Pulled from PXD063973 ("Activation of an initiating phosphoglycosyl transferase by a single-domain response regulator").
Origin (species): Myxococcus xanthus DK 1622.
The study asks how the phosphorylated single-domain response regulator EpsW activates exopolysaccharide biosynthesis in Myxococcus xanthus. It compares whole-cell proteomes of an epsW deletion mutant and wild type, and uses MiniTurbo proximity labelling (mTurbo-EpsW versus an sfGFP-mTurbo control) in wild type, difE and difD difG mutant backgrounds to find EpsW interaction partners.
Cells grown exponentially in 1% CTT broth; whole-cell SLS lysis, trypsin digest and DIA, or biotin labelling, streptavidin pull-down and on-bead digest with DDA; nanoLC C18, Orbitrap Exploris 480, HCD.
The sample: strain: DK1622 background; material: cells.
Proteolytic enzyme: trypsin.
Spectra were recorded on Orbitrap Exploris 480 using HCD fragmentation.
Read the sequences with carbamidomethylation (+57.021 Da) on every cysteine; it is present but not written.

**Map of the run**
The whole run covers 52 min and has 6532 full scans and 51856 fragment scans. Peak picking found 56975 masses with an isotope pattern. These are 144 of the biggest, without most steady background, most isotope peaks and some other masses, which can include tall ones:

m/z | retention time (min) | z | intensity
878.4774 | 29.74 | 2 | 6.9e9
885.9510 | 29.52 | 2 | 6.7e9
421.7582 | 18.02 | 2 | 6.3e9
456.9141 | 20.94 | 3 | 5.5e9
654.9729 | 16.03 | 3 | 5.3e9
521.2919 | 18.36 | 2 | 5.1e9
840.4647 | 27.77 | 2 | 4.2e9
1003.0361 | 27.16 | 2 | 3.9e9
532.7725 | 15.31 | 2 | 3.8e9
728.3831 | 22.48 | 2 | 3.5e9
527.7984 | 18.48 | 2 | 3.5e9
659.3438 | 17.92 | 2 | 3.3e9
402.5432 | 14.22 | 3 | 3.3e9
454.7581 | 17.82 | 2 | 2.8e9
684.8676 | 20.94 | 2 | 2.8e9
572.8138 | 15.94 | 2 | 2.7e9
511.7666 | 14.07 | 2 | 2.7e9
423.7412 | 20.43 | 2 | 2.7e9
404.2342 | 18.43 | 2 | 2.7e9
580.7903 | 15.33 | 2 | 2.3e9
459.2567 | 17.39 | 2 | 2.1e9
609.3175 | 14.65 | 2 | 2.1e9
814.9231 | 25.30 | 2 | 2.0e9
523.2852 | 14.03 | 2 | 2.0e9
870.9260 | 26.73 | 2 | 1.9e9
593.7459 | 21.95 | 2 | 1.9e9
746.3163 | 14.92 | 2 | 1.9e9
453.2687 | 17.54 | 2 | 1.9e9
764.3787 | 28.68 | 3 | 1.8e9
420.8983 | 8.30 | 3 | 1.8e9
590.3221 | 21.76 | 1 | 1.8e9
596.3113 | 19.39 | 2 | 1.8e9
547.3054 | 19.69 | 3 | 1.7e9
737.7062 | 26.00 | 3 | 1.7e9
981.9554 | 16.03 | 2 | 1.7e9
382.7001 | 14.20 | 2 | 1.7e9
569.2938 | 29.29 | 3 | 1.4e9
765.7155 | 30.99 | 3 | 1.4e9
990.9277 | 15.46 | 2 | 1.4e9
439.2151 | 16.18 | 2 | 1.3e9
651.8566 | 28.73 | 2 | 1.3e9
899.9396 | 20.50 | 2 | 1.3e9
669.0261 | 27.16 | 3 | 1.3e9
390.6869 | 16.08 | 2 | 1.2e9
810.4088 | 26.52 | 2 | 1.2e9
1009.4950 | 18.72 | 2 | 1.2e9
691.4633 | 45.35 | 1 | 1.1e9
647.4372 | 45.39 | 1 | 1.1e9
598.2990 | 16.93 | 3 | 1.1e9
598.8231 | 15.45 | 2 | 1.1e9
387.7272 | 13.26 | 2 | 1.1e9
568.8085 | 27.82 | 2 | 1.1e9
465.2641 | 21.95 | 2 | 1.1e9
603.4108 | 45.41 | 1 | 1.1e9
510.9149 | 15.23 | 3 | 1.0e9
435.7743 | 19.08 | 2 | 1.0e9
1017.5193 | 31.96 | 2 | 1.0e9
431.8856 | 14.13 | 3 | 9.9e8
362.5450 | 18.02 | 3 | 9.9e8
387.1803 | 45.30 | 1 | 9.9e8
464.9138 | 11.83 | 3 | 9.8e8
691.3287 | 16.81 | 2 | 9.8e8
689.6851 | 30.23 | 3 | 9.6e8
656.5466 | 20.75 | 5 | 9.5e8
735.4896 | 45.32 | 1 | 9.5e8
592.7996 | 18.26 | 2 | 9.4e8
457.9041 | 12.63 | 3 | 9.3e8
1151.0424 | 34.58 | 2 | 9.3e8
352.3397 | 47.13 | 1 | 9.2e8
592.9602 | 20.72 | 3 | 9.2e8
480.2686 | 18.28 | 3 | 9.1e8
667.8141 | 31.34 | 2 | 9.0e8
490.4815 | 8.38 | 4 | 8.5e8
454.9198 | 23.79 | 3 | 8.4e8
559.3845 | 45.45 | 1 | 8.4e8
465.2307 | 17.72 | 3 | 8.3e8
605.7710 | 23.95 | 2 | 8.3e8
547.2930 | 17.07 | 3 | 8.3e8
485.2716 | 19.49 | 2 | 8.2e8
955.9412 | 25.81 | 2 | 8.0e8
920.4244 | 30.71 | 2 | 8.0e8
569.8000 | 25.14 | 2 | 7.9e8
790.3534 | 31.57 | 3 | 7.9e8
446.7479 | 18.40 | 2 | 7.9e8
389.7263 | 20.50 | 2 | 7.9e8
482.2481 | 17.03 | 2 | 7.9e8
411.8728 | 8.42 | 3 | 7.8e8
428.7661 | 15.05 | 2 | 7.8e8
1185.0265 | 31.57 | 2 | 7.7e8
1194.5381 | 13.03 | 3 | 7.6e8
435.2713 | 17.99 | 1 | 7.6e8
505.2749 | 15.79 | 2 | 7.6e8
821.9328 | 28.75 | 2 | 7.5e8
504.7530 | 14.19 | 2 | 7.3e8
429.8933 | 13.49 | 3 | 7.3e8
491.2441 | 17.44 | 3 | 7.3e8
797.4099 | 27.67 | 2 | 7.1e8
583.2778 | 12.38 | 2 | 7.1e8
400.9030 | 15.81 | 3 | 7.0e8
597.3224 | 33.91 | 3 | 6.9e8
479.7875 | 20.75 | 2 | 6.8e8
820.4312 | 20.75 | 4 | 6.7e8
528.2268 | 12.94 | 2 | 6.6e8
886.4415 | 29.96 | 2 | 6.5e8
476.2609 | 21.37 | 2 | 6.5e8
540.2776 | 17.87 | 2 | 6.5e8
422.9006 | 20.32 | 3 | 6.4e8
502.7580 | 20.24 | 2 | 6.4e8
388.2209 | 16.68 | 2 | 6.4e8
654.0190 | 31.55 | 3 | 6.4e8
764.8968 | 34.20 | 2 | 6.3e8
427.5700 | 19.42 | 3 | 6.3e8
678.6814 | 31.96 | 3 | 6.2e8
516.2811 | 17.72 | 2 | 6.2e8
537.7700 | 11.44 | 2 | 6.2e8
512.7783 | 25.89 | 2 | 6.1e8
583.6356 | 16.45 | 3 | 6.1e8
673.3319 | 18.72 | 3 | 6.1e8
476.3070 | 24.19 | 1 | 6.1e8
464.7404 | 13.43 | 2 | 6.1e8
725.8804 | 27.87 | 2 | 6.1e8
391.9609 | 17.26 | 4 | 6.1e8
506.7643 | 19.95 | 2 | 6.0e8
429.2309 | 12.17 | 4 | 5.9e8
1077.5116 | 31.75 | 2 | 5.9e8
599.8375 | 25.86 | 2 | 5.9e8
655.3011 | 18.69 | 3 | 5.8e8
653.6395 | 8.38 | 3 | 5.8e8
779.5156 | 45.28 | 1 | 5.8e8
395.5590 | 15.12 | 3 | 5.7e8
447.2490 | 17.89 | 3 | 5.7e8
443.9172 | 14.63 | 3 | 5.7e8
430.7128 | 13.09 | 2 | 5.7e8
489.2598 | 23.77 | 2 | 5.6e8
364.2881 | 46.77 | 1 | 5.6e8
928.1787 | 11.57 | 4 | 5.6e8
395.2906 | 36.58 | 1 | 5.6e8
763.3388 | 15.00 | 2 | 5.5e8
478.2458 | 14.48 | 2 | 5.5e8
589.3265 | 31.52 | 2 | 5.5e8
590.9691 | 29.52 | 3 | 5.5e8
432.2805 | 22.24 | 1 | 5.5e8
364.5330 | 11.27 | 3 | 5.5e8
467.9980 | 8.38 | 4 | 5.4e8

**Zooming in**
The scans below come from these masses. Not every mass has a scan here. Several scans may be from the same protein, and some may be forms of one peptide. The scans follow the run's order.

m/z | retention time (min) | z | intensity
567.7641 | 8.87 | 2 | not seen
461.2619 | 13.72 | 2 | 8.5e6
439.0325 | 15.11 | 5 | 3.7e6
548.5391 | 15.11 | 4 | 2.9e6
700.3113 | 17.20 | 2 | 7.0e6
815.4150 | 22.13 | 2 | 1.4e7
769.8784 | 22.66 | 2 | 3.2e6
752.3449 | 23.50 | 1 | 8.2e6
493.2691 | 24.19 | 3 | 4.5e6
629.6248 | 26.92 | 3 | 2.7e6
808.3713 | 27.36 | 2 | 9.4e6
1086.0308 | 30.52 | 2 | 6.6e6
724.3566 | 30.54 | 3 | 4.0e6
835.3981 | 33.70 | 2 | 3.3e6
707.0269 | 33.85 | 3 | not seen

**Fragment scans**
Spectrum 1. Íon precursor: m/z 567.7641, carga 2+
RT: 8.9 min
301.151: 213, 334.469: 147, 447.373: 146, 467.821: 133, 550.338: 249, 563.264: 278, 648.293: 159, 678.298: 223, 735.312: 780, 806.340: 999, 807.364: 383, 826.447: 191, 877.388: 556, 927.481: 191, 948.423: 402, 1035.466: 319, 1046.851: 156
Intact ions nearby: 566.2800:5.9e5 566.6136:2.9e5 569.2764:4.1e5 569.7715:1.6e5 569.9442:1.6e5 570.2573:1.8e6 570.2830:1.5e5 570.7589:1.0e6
Fragment annotation:
- 563.264: y4
- 678.298: y5
- 735.312: y6
- 806.340: y7
- 877.388: y8
- 948.423: y9
- 1035.466: y10
- 301.151: internal SAAA
Call: VSAAAGDCEVR
Match confidence: almost certain, 99%

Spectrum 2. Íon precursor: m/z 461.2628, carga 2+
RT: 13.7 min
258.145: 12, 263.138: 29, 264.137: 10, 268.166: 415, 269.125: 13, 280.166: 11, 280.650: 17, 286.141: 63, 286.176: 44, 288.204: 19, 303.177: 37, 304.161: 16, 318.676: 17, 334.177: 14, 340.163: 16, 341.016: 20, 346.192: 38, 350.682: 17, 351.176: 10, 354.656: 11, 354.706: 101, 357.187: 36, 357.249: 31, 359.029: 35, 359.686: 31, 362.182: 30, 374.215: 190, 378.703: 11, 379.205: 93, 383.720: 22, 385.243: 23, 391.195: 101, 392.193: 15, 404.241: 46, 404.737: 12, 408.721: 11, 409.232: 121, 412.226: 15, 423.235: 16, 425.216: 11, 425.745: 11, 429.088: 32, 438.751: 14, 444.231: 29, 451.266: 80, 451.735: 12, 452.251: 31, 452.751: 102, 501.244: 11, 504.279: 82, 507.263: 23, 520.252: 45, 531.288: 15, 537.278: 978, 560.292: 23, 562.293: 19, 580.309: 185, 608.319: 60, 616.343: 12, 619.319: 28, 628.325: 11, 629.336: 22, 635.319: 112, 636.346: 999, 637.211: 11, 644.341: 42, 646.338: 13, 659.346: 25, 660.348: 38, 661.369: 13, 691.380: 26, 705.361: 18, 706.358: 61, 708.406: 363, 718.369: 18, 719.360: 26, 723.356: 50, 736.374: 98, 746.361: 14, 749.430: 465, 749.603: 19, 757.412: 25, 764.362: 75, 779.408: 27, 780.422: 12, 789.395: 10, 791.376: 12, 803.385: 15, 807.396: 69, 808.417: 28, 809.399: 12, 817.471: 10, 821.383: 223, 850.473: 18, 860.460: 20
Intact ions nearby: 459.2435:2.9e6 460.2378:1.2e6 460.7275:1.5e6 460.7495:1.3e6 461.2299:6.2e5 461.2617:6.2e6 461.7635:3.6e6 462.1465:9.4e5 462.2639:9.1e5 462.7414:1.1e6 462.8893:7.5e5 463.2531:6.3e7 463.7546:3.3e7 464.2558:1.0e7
Fragment annotation:
- 303.177: y2
- 374.215: y3
- 537.278: y4
- 636.346: y5
- 318.676: y5(2+)
- 749.430: y6
- 850.473: y7
- 425.745: y7(2+)
- 286.176: b3
- 385.243: b4
- 357.187: y3-NH3
- 520.252: y4-NH3
- 619.319: y5-NH3
- 268.166: b3-H2O
- 357.249: a4
- 452.251: precursor-H2O(2+)
- 452.751: precursor-NH3(2+)
- 263.138: internal VY
- 334.177: internal VYA
Call: ATIVYAQR
Match confidence: almost certain, 99%
Likely co-fragmented peptide: VGEMISER/2 at m/z 460.73, with b3 286.141, y2 304.161, y3 391.195, y4 504.279, y5 635.319, y6 764.362, y7 821.383

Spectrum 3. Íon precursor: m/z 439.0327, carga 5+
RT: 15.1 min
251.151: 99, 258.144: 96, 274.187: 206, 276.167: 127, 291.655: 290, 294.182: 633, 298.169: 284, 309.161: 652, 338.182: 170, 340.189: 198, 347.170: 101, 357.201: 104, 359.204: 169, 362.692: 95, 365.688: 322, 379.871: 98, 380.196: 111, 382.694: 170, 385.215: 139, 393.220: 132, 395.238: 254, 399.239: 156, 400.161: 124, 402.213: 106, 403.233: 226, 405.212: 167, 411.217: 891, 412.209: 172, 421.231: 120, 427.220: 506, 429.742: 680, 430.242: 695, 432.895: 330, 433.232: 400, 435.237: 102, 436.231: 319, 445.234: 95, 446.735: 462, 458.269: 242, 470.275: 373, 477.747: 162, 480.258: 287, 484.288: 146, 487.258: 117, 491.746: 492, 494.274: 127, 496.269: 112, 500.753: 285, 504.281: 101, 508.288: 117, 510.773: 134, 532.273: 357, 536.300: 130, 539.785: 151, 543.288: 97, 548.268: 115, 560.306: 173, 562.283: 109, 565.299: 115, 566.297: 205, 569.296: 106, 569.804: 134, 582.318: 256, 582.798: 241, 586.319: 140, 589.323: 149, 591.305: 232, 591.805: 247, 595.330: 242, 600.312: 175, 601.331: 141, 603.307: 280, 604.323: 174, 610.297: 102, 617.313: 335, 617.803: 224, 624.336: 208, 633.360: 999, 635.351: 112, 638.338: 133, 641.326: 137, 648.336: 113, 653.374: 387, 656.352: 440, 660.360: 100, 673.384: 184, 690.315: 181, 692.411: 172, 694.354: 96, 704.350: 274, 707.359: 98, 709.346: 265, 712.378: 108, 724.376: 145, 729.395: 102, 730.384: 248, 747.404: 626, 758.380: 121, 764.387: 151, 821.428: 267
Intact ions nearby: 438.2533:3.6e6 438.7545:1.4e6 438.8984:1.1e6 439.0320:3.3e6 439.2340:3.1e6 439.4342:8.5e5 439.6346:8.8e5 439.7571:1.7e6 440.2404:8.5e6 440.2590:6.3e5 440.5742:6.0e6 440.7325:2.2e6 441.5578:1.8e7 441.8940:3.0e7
Fragment annotation:
- 359.204: y3
- 458.269: y4
- 595.330: y5
- 298.169: y5(2+)
- 724.376: y6
- 362.692: y6(2+)
- 821.428: y7
- 411.217: y7(2+)
- 446.735: y8(2+)
- 496.269: y9(2+)
- 539.785: y10(2+)
- 660.360: y12(2+)
- 500.753: b10(2+)
- 402.213: y7-H2O(2+)
- 487.258: y9-H2O(2+)
- 491.746: b10-H2O(2+)
- 591.805: b12-H2O(2+)
- 258.144: internal SVA
- 445.234: internal AHHV
Call: ELAAHHVGGQLSVAPEHVSPR
Match confidence: almost certain, 99%

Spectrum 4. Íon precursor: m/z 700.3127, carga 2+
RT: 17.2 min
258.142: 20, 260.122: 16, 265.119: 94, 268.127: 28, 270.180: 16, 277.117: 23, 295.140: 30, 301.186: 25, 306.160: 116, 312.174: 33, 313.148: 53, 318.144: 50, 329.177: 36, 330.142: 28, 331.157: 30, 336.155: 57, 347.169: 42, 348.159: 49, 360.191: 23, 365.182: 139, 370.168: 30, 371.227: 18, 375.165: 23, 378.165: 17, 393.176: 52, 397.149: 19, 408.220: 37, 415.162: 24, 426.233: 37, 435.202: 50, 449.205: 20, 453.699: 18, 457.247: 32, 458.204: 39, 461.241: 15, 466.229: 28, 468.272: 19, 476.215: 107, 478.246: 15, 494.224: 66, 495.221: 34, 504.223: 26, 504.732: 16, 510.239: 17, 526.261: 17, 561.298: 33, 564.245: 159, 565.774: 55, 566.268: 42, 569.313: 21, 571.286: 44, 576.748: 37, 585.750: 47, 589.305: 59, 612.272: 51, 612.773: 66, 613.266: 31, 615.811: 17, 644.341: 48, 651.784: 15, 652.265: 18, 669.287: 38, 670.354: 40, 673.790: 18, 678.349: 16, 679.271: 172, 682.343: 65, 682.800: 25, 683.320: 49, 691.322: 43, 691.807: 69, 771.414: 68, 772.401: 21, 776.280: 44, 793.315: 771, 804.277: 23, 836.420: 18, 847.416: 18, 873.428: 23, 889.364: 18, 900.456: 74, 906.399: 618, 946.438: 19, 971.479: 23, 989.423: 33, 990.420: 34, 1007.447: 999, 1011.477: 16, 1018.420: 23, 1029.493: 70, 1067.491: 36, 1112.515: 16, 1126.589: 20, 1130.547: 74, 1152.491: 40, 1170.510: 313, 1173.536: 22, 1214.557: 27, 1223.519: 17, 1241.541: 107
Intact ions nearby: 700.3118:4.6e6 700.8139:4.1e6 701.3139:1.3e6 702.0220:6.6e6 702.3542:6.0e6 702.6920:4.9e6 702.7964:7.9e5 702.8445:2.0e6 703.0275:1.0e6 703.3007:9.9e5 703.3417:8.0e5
Fragment annotation:
- 306.160: y2
- 435.202: y3
- 564.245: y4
- 679.271: y5
- 793.315: y6
- 906.399: y7
- 453.699: y7(2+)
- 1007.447: y8
- 504.223: y8(2+)
- 1170.510: y9
- 1241.541: y10
- 393.176: b4
- 494.224: b5
- 776.280: y6-NH3
- 889.364: y7-NH3
- 990.420: y8-NH3
- 495.221: y8-H2O(2+)
- 1152.491: y9-H2O
- 576.748: y9-H2O(2+)
- 612.272: y10-H2O(2+)
- 375.165: b4-H2O
- 476.215: b5-H2O
- 365.182: a4
- 466.229: a5
- 265.119: internal YT
- 318.144: internal TAY-H2O
- 336.155: internal TAY
- 612.773: y10-H2O(2+) 13C
Call: GTAYTINDEEMR
Match confidence: almost certain, 99%

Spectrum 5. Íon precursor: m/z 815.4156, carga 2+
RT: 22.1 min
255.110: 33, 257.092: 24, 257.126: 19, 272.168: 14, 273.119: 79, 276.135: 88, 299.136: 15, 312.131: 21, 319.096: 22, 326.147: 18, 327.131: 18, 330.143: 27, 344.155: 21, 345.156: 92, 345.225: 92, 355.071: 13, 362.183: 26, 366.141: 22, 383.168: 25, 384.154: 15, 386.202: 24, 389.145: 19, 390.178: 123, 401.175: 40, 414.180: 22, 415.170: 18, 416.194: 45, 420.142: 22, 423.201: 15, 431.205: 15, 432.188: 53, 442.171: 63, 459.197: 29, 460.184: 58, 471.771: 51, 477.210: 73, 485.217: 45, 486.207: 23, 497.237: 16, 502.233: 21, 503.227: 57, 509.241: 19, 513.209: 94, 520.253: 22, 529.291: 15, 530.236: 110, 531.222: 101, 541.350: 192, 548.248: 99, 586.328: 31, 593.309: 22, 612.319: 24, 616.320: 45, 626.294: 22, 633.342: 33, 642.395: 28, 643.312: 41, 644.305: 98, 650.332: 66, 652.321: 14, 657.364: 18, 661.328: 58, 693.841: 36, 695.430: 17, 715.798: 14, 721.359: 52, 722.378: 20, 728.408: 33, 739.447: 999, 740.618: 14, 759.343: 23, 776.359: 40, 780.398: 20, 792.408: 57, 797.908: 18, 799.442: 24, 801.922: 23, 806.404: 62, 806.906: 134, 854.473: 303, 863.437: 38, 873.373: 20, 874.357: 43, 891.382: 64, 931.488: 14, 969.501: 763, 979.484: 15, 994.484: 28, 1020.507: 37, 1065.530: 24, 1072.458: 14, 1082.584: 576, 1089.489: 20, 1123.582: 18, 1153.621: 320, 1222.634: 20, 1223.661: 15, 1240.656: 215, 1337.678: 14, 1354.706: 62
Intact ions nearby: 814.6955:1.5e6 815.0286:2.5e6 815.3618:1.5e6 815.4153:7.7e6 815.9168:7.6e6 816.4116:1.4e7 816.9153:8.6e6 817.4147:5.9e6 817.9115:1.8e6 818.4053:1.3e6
Fragment annotation:
- 345.225: y3
- 541.350: y5
- 642.395: y6
- 739.447: y7
- 854.473: y8
- 969.501: y9
- 1082.584: y10
- 1153.621: y11
- 1240.656: y12
- 1354.706: y13
- 276.135: b3
- 390.178: b4
- 477.210: b5
- 548.248: b6
- 661.328: b7
- 776.359: b8
- 891.382: b9
- 1089.489: b11
- 1222.634: y12-H2O
- 612.319: y12-NH3(2+)
- 1337.678: y13-NH3
- 459.197: b5-H2O
- 460.184: b5-NH3
- 530.236: b6-H2O
- 531.222: b6-NH3
- 644.305: b7-NH3
- 873.373: b9-H2O
- 874.357: b9-NH3
- 1072.458: b11-NH3
- 362.183: a4
- 520.253: a6
- 806.404: precursor-H2O(2+)
- 806.906: precursor-NH3(2+)
- 255.110: internal ANS-H2O
- 273.119: internal ANS
- 330.143: internal GANS
- 344.155: internal ANSA
- 386.202: internal NSAI
Call: FGANSAIDDPTPVVAR
Match confidence: almost certain, 99%

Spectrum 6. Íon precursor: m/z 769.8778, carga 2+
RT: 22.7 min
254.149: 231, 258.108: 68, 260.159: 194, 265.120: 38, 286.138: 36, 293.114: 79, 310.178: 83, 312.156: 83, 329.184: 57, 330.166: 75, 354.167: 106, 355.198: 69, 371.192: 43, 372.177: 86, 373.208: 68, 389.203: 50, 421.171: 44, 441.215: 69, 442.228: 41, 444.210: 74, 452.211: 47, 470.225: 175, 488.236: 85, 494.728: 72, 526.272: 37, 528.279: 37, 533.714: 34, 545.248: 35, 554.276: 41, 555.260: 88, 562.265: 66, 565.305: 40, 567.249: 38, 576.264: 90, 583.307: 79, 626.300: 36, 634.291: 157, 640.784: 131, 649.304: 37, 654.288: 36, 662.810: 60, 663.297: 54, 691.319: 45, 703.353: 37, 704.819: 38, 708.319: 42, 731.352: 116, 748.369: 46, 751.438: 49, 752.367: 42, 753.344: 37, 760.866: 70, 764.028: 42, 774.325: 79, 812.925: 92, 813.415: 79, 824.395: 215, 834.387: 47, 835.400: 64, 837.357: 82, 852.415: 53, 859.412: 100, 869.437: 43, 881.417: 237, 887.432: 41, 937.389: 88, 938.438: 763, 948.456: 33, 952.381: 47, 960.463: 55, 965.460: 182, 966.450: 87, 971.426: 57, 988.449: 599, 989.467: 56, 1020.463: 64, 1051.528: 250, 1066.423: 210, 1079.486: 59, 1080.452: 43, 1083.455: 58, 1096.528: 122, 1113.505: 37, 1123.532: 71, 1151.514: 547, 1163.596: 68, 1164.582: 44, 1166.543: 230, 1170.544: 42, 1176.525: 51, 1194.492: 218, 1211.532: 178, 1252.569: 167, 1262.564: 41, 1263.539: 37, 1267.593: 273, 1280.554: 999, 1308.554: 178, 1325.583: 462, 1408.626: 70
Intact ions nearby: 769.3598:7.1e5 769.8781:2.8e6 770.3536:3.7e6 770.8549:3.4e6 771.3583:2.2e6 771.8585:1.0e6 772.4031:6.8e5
Fragment annotation:
- 310.178: y2
- 441.215: y3
- 555.260: y4
- 626.300: y5
- 824.395: y7
- 881.417: y8
- 938.438: y9
- 1051.528: y10
- 526.272: y10(2+)
- 1166.543: y11
- 1267.593: y12
- 634.291: y12(2+)
- 373.208: b4
- 488.236: b5
- 254.149: b3-H2O
- 355.198: b4-H2O
- 470.225: b5-H2O
- 583.307: b6-H2O
- 760.866: precursor-H2O(2+)
- 286.138: internal DLG
- 312.156: internal ITD-H2O
- 330.166: internal ITD
Call: GTITDLGGPTANMYK
Match confidence: almost certain, 99%

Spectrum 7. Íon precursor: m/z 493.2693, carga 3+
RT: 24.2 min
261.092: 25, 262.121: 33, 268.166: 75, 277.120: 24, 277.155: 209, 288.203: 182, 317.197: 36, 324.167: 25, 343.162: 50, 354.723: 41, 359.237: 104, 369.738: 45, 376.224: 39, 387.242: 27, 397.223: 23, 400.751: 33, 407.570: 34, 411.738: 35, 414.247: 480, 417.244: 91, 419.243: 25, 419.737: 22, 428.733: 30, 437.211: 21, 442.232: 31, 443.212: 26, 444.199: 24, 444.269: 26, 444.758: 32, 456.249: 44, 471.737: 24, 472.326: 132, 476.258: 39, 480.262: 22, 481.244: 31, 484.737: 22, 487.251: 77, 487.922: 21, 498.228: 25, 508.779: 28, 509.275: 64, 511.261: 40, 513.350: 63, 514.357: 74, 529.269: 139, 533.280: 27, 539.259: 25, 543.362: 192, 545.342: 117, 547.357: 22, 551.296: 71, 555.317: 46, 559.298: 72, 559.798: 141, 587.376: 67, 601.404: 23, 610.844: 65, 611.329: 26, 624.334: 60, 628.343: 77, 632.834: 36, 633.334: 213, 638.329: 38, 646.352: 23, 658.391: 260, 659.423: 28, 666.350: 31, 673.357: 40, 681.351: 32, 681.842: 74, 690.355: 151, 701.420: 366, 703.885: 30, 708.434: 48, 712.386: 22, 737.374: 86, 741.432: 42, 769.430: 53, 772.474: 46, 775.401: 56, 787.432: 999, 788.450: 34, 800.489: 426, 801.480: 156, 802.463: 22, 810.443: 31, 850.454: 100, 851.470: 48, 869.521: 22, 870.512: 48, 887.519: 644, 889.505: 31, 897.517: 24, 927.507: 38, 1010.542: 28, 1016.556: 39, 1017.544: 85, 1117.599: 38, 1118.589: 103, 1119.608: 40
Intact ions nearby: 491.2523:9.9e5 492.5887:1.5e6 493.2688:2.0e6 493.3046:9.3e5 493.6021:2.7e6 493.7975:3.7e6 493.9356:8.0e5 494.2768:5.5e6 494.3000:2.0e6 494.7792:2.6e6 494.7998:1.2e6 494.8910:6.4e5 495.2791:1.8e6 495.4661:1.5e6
Fragment annotation:
- 317.197: y3
- 414.247: y4
- 529.269: y5
- 628.343: y6
- 741.432: y7
- 927.507: y8
- 703.885: y13(2+)
- 551.296: b6
- 737.374: b7
- 850.454: b8
- 397.223: y4-NH3
- 511.261: y5-H2O
- 533.280: b6-H2O
Call: AGVSHVWLVDPAAR
Match confidence: highly likely, 90%
Likely co-fragmented peptide: VSVNDLIVK/2 at m/z 493.80, with y5 587.376, y6 701.420, y7 800.489, y8 887.519

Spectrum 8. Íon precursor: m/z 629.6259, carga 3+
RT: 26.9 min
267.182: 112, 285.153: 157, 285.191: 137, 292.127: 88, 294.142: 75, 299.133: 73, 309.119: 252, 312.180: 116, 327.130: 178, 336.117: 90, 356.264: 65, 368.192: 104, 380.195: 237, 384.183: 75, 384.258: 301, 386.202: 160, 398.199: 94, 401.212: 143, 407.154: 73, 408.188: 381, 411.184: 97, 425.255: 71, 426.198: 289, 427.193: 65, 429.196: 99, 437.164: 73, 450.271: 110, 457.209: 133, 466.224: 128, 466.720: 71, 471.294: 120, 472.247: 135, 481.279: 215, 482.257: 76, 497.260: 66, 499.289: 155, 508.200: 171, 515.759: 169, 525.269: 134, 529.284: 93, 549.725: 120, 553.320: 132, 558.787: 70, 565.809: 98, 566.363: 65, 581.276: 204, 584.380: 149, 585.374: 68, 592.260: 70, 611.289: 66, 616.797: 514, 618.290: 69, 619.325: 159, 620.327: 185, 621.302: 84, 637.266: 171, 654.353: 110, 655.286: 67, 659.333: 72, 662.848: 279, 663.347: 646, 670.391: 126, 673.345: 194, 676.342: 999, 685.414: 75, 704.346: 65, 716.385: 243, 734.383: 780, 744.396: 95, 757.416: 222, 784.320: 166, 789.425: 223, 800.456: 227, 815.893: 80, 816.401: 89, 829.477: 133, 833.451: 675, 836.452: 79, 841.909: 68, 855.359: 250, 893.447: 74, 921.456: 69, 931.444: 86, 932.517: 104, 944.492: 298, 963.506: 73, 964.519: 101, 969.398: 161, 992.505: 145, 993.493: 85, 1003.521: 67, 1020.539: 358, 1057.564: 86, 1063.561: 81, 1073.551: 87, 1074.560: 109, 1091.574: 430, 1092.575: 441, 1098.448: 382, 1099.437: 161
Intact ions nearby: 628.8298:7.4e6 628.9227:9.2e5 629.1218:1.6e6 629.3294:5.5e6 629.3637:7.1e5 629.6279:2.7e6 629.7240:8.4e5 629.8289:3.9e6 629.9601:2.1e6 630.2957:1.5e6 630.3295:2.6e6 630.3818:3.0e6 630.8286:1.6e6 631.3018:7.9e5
Fragment annotation:
- 401.212: y3
- 472.247: y4
- 619.325: y5
- 676.342: y6
- 789.425: y7
- 637.266: b5
- 784.320: b6
- 855.359: b7
- 969.398: b8
- 1098.448: b9
- 549.725: b9(2+)
- 384.183: y3-NH3
- 616.797: y11-H2O(2+)
Call: DRYSDFANEIGFAPER
Match confidence: almost certain, 99%

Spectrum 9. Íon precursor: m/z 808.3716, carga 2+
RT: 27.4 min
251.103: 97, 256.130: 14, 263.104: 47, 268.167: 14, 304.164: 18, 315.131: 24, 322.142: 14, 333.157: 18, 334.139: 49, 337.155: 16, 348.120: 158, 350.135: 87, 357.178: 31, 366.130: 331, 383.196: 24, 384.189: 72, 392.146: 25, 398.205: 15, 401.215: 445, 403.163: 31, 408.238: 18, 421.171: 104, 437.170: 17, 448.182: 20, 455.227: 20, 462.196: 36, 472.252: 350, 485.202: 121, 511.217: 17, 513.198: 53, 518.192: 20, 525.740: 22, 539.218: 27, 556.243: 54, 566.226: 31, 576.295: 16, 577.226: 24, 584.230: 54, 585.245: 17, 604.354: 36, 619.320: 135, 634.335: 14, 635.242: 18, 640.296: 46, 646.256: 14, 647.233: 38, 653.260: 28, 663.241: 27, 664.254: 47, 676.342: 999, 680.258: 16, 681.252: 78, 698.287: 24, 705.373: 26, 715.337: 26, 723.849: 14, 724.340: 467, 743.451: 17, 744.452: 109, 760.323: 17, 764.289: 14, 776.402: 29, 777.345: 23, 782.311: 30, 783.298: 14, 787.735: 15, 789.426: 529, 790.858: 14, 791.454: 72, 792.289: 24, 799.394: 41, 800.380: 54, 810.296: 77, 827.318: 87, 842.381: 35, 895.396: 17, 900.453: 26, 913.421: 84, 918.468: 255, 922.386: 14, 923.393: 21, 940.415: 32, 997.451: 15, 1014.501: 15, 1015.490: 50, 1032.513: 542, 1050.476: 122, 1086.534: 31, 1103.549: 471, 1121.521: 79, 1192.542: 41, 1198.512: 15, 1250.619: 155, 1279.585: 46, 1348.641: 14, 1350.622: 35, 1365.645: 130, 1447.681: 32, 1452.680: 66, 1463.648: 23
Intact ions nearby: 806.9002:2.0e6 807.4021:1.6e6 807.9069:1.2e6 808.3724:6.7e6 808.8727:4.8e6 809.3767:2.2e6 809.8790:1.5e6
Relative to scan 8, the neutral mass is about 271.13 Da lighter. The peaks in common include scan 8's y3, y4, y5, y6 and y7. Shifted by that mass: scan 8's b5 to 366.130 (b3 here), b6 to 513.198 (b4 here), b7 to 584.230 (b5 here), b9 to 827.318 (b7 here).
Fragment annotation:
- 304.164: y2
- 401.215: y3
- 472.252: y4
- 619.320: y5
- 676.342: y6
- 789.426: y7
- 918.468: y8
- 1032.513: y9
- 1103.549: y10
- 1250.619: y11
- 1365.645: y12
- 1452.680: y13
- 251.103: b2
- 366.130: b3
- 513.198: b4
- 584.230: b5
- 827.318: b7
- 384.189: y3-NH3
- 455.227: y4-NH3
- 900.453: y8-H2O
- 1014.501: y9-H2O
- 1015.490: y9-NH3
- 348.120: b3-H2O
- 566.226: b5-H2O
- 681.252: b6-NH3
- 810.296: b7-NH3
- 1198.512: b11-NH3
- 485.202: a4
- 556.243: a5
- 263.104: internal DF
- 315.131: internal ANE
- 333.157: internal FAN
- 334.139: internal DFA
- 350.135: internal SDF
- 357.178: internal NEI
- 421.171: internal SDFA
- 448.182: internal DFAN
- 462.196: internal FANE
Call: YSDFANEIGFAPER
Match confidence: almost certain, 99%

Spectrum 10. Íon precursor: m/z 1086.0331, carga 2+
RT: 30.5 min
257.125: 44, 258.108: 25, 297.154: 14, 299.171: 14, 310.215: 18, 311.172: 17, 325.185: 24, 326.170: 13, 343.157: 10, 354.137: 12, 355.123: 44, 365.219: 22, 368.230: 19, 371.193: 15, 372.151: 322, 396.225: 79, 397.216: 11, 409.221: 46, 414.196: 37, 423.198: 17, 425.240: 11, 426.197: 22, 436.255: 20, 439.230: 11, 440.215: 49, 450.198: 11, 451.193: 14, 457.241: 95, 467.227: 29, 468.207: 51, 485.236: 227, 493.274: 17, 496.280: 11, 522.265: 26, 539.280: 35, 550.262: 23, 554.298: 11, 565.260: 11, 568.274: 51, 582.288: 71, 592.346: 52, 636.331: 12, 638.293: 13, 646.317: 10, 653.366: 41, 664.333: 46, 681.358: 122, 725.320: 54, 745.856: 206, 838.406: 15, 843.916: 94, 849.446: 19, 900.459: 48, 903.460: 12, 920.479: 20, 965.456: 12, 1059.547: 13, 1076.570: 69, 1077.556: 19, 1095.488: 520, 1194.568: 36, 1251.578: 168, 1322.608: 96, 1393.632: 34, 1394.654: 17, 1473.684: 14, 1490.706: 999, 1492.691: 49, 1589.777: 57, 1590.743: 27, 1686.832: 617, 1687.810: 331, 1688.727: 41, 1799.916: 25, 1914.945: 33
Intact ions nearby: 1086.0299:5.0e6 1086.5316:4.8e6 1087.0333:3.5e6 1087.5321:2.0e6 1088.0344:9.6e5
Fragment annotation:
- 409.221: y3
- 638.293: y5
- 725.320: y6
- 838.406: y7
- 1095.488: y9
- 1194.568: y10
- 1251.578: y11
- 1322.608: y12
- 1490.706: y14
- 745.856: y14(2+)
- 1589.777: y15
- 1686.832: y16
- 843.916: y16(2+)
- 1799.916: y17
- 900.459: y17(2+)
- 1914.945: y18
- 257.125: b3
- 372.151: b4
- 485.236: b5
- 582.288: b6
- 681.358: b7
- 849.446: b9
- 920.479: b10
- 1076.570: b12
- 1473.684: y14-NH3
- 354.137: b4-H2O
- 355.123: b4-NH3
- 467.227: b5-H2O
- 468.207: b5-NH3
- 565.260: b6-NH3
- 664.333: b7-NH3
- 903.460: b10-NH3
- 1059.547: b12-NH3
- 457.241: a5
- 554.298: a6
- 653.366: a7
- 258.108: internal AAD
- 297.154: internal PAAG
- 299.171: internal AAGV
- 310.215: internal LPV
- 325.185: internal AGVP
- 326.170: internal DLP
- 365.219: internal PVPA
- 371.193: internal AADL
- 396.225: internal PAAGV
- 425.240: internal DLPV
- 436.255: internal PVPAA
- 493.274: internal PVPAAG
Call: NAADLPVPAAGVPCISNDSFR
Match confidence: almost certain, 99%

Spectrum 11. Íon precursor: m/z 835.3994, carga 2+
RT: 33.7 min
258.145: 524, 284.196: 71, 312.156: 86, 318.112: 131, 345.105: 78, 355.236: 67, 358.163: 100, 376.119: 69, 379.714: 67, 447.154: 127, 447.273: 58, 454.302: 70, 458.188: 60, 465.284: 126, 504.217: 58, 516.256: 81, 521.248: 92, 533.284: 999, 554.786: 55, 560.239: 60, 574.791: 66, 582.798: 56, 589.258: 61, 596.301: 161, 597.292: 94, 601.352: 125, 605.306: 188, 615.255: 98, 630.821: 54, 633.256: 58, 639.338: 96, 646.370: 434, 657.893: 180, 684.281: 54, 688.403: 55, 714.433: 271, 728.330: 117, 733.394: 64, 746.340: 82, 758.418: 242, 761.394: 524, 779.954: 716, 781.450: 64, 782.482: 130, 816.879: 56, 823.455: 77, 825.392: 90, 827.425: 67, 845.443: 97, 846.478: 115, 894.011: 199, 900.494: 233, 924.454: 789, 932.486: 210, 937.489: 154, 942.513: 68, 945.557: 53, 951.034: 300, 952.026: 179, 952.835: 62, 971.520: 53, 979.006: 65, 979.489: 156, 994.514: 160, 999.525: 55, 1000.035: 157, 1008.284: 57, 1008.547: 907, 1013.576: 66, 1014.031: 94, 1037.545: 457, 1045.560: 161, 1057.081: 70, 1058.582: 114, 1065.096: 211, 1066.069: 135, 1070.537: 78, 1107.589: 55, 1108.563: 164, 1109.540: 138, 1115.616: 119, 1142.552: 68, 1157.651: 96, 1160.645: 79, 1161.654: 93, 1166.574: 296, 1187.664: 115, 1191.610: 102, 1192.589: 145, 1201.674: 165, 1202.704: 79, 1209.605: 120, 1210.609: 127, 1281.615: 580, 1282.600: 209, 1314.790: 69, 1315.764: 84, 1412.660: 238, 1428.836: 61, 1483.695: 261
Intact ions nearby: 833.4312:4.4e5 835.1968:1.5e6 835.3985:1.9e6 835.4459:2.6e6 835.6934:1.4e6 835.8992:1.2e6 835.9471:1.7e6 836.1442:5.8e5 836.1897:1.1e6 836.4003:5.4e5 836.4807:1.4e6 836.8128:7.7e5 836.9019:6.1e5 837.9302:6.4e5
Fragment annotation:
- 533.284: y4
- 646.370: y5
- 761.394: y6
- 924.454: y7
- 1037.545: y8
- 1166.574: y9
- 1281.615: y10
- 1412.660: y11
- 1483.695: y12
- 258.145: b3
- 504.217: b5
- 633.256: b6
- 746.340: b7
- 516.256: y4-NH3
- 574.791: y9-H2O(2+)
- 728.330: b7-H2O
- 318.112: internal AMD
- 358.163: internal DEL
- 376.119: internal MDE
- 447.154: internal AMDE
Call: SVAMDELYDLPFNR
Match confidence: almost certain, 99%
Likely co-fragmented peptide: IALKDAGIPAQQINQVLLVGGMTR/3 at m/z 836.14, with y5 521.248, b8 782.482, y9 945.557, y11 1187.664

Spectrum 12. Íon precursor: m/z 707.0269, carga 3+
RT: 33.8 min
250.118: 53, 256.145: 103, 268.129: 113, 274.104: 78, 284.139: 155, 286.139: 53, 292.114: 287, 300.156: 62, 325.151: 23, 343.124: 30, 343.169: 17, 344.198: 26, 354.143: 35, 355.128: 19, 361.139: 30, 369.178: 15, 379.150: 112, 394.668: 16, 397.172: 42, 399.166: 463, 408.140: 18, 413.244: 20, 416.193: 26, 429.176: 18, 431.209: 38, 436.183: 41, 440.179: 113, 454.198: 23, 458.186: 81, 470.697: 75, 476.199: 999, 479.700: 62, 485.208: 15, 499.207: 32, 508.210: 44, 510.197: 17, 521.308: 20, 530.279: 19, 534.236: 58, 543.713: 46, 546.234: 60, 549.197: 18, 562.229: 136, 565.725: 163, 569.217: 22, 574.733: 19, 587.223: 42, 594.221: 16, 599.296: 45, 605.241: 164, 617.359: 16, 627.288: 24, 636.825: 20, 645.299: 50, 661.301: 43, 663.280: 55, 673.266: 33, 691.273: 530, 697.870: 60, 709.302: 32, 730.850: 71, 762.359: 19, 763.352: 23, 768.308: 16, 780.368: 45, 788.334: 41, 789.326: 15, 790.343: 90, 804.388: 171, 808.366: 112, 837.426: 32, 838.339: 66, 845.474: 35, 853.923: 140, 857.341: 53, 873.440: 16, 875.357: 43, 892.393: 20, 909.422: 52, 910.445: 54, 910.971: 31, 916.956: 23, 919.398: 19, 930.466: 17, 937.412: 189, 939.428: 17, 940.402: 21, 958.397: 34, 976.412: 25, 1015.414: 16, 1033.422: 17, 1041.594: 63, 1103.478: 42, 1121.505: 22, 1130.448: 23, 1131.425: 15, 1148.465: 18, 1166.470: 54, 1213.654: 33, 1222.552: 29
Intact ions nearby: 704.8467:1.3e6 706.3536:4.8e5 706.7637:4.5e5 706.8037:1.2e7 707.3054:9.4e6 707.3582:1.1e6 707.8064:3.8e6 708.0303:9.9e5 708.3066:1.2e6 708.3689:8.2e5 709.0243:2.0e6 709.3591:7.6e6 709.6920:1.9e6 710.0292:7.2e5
Fragment annotation:
- 930.466: y8
- 636.825: y11(2+)
- 730.850: y13(2+)
- 804.388: y14(2+)
- 853.923: y15(2+)
- 300.156: b3
- 413.244: b4
- 343.169: y3-H2O
- 599.296: y10-H2O(2+)
Call: ADLLVFGMGERPIMEVADR
Match confidence: highly likely, 90%

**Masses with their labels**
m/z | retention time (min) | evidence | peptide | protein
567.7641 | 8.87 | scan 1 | VSAAAGDCEVR | pilA
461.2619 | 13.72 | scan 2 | ATIVYAQR | Radical SAM domain protein (Q1D120)
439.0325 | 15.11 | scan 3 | ELAAHHVGGQLSVAPEHVSPR | Radical SAM domain protein (Q1D120)
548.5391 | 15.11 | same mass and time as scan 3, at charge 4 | ELAAHHVGGQLSVAPEHVSPR | Radical SAM domain protein (Q1D120)
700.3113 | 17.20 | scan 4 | GTAYTINDEEMR | Radical SAM domain protein (Q1D120)
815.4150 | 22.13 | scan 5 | FGANSAIDDPTPVVAR | pilA
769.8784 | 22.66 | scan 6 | GTITDLGGPTANMYK | Radical SAM domain protein (Q1D120)
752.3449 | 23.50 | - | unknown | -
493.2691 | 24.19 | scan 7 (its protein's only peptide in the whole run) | AGVSHVWLVDPAAR | Putative restriction endonuclease domain-containing protein (Q1CVG5) (rests on one peptide)
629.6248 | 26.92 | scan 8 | DRYSDFANEIGFAPER | pilA
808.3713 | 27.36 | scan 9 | YSDFANEIGFAPER | pilA
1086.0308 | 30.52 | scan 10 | NAADLPVPAAGVPCISNDSFR | pilA
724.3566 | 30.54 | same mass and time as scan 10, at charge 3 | NAADLPVPAAGVPCISNDSFR | pilA
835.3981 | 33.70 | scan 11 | SVAMDELYDLPFNR | Radical SAM domain protein (Q1D120)
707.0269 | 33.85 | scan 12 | ADLLVFGMGERPIMEVADR | Radical SAM domain protein (Q1D120)

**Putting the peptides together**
- Scans 1, 5, 8, 9 and 10: 5 peptides of Type IV major pilin protein PilA (pilA, Q59589). These scans cover residues 67-82 and 90-137 of its 220 residues.
- Scans 2, 3, 4, 6, 11 and 12: 6 peptides of Radical SAM domain protein (MXAN_5510, Q1D120). These scans cover residues 122-129, 171-189, 204-215, 296-309, 375-389 and 458-478 of its 671 residues.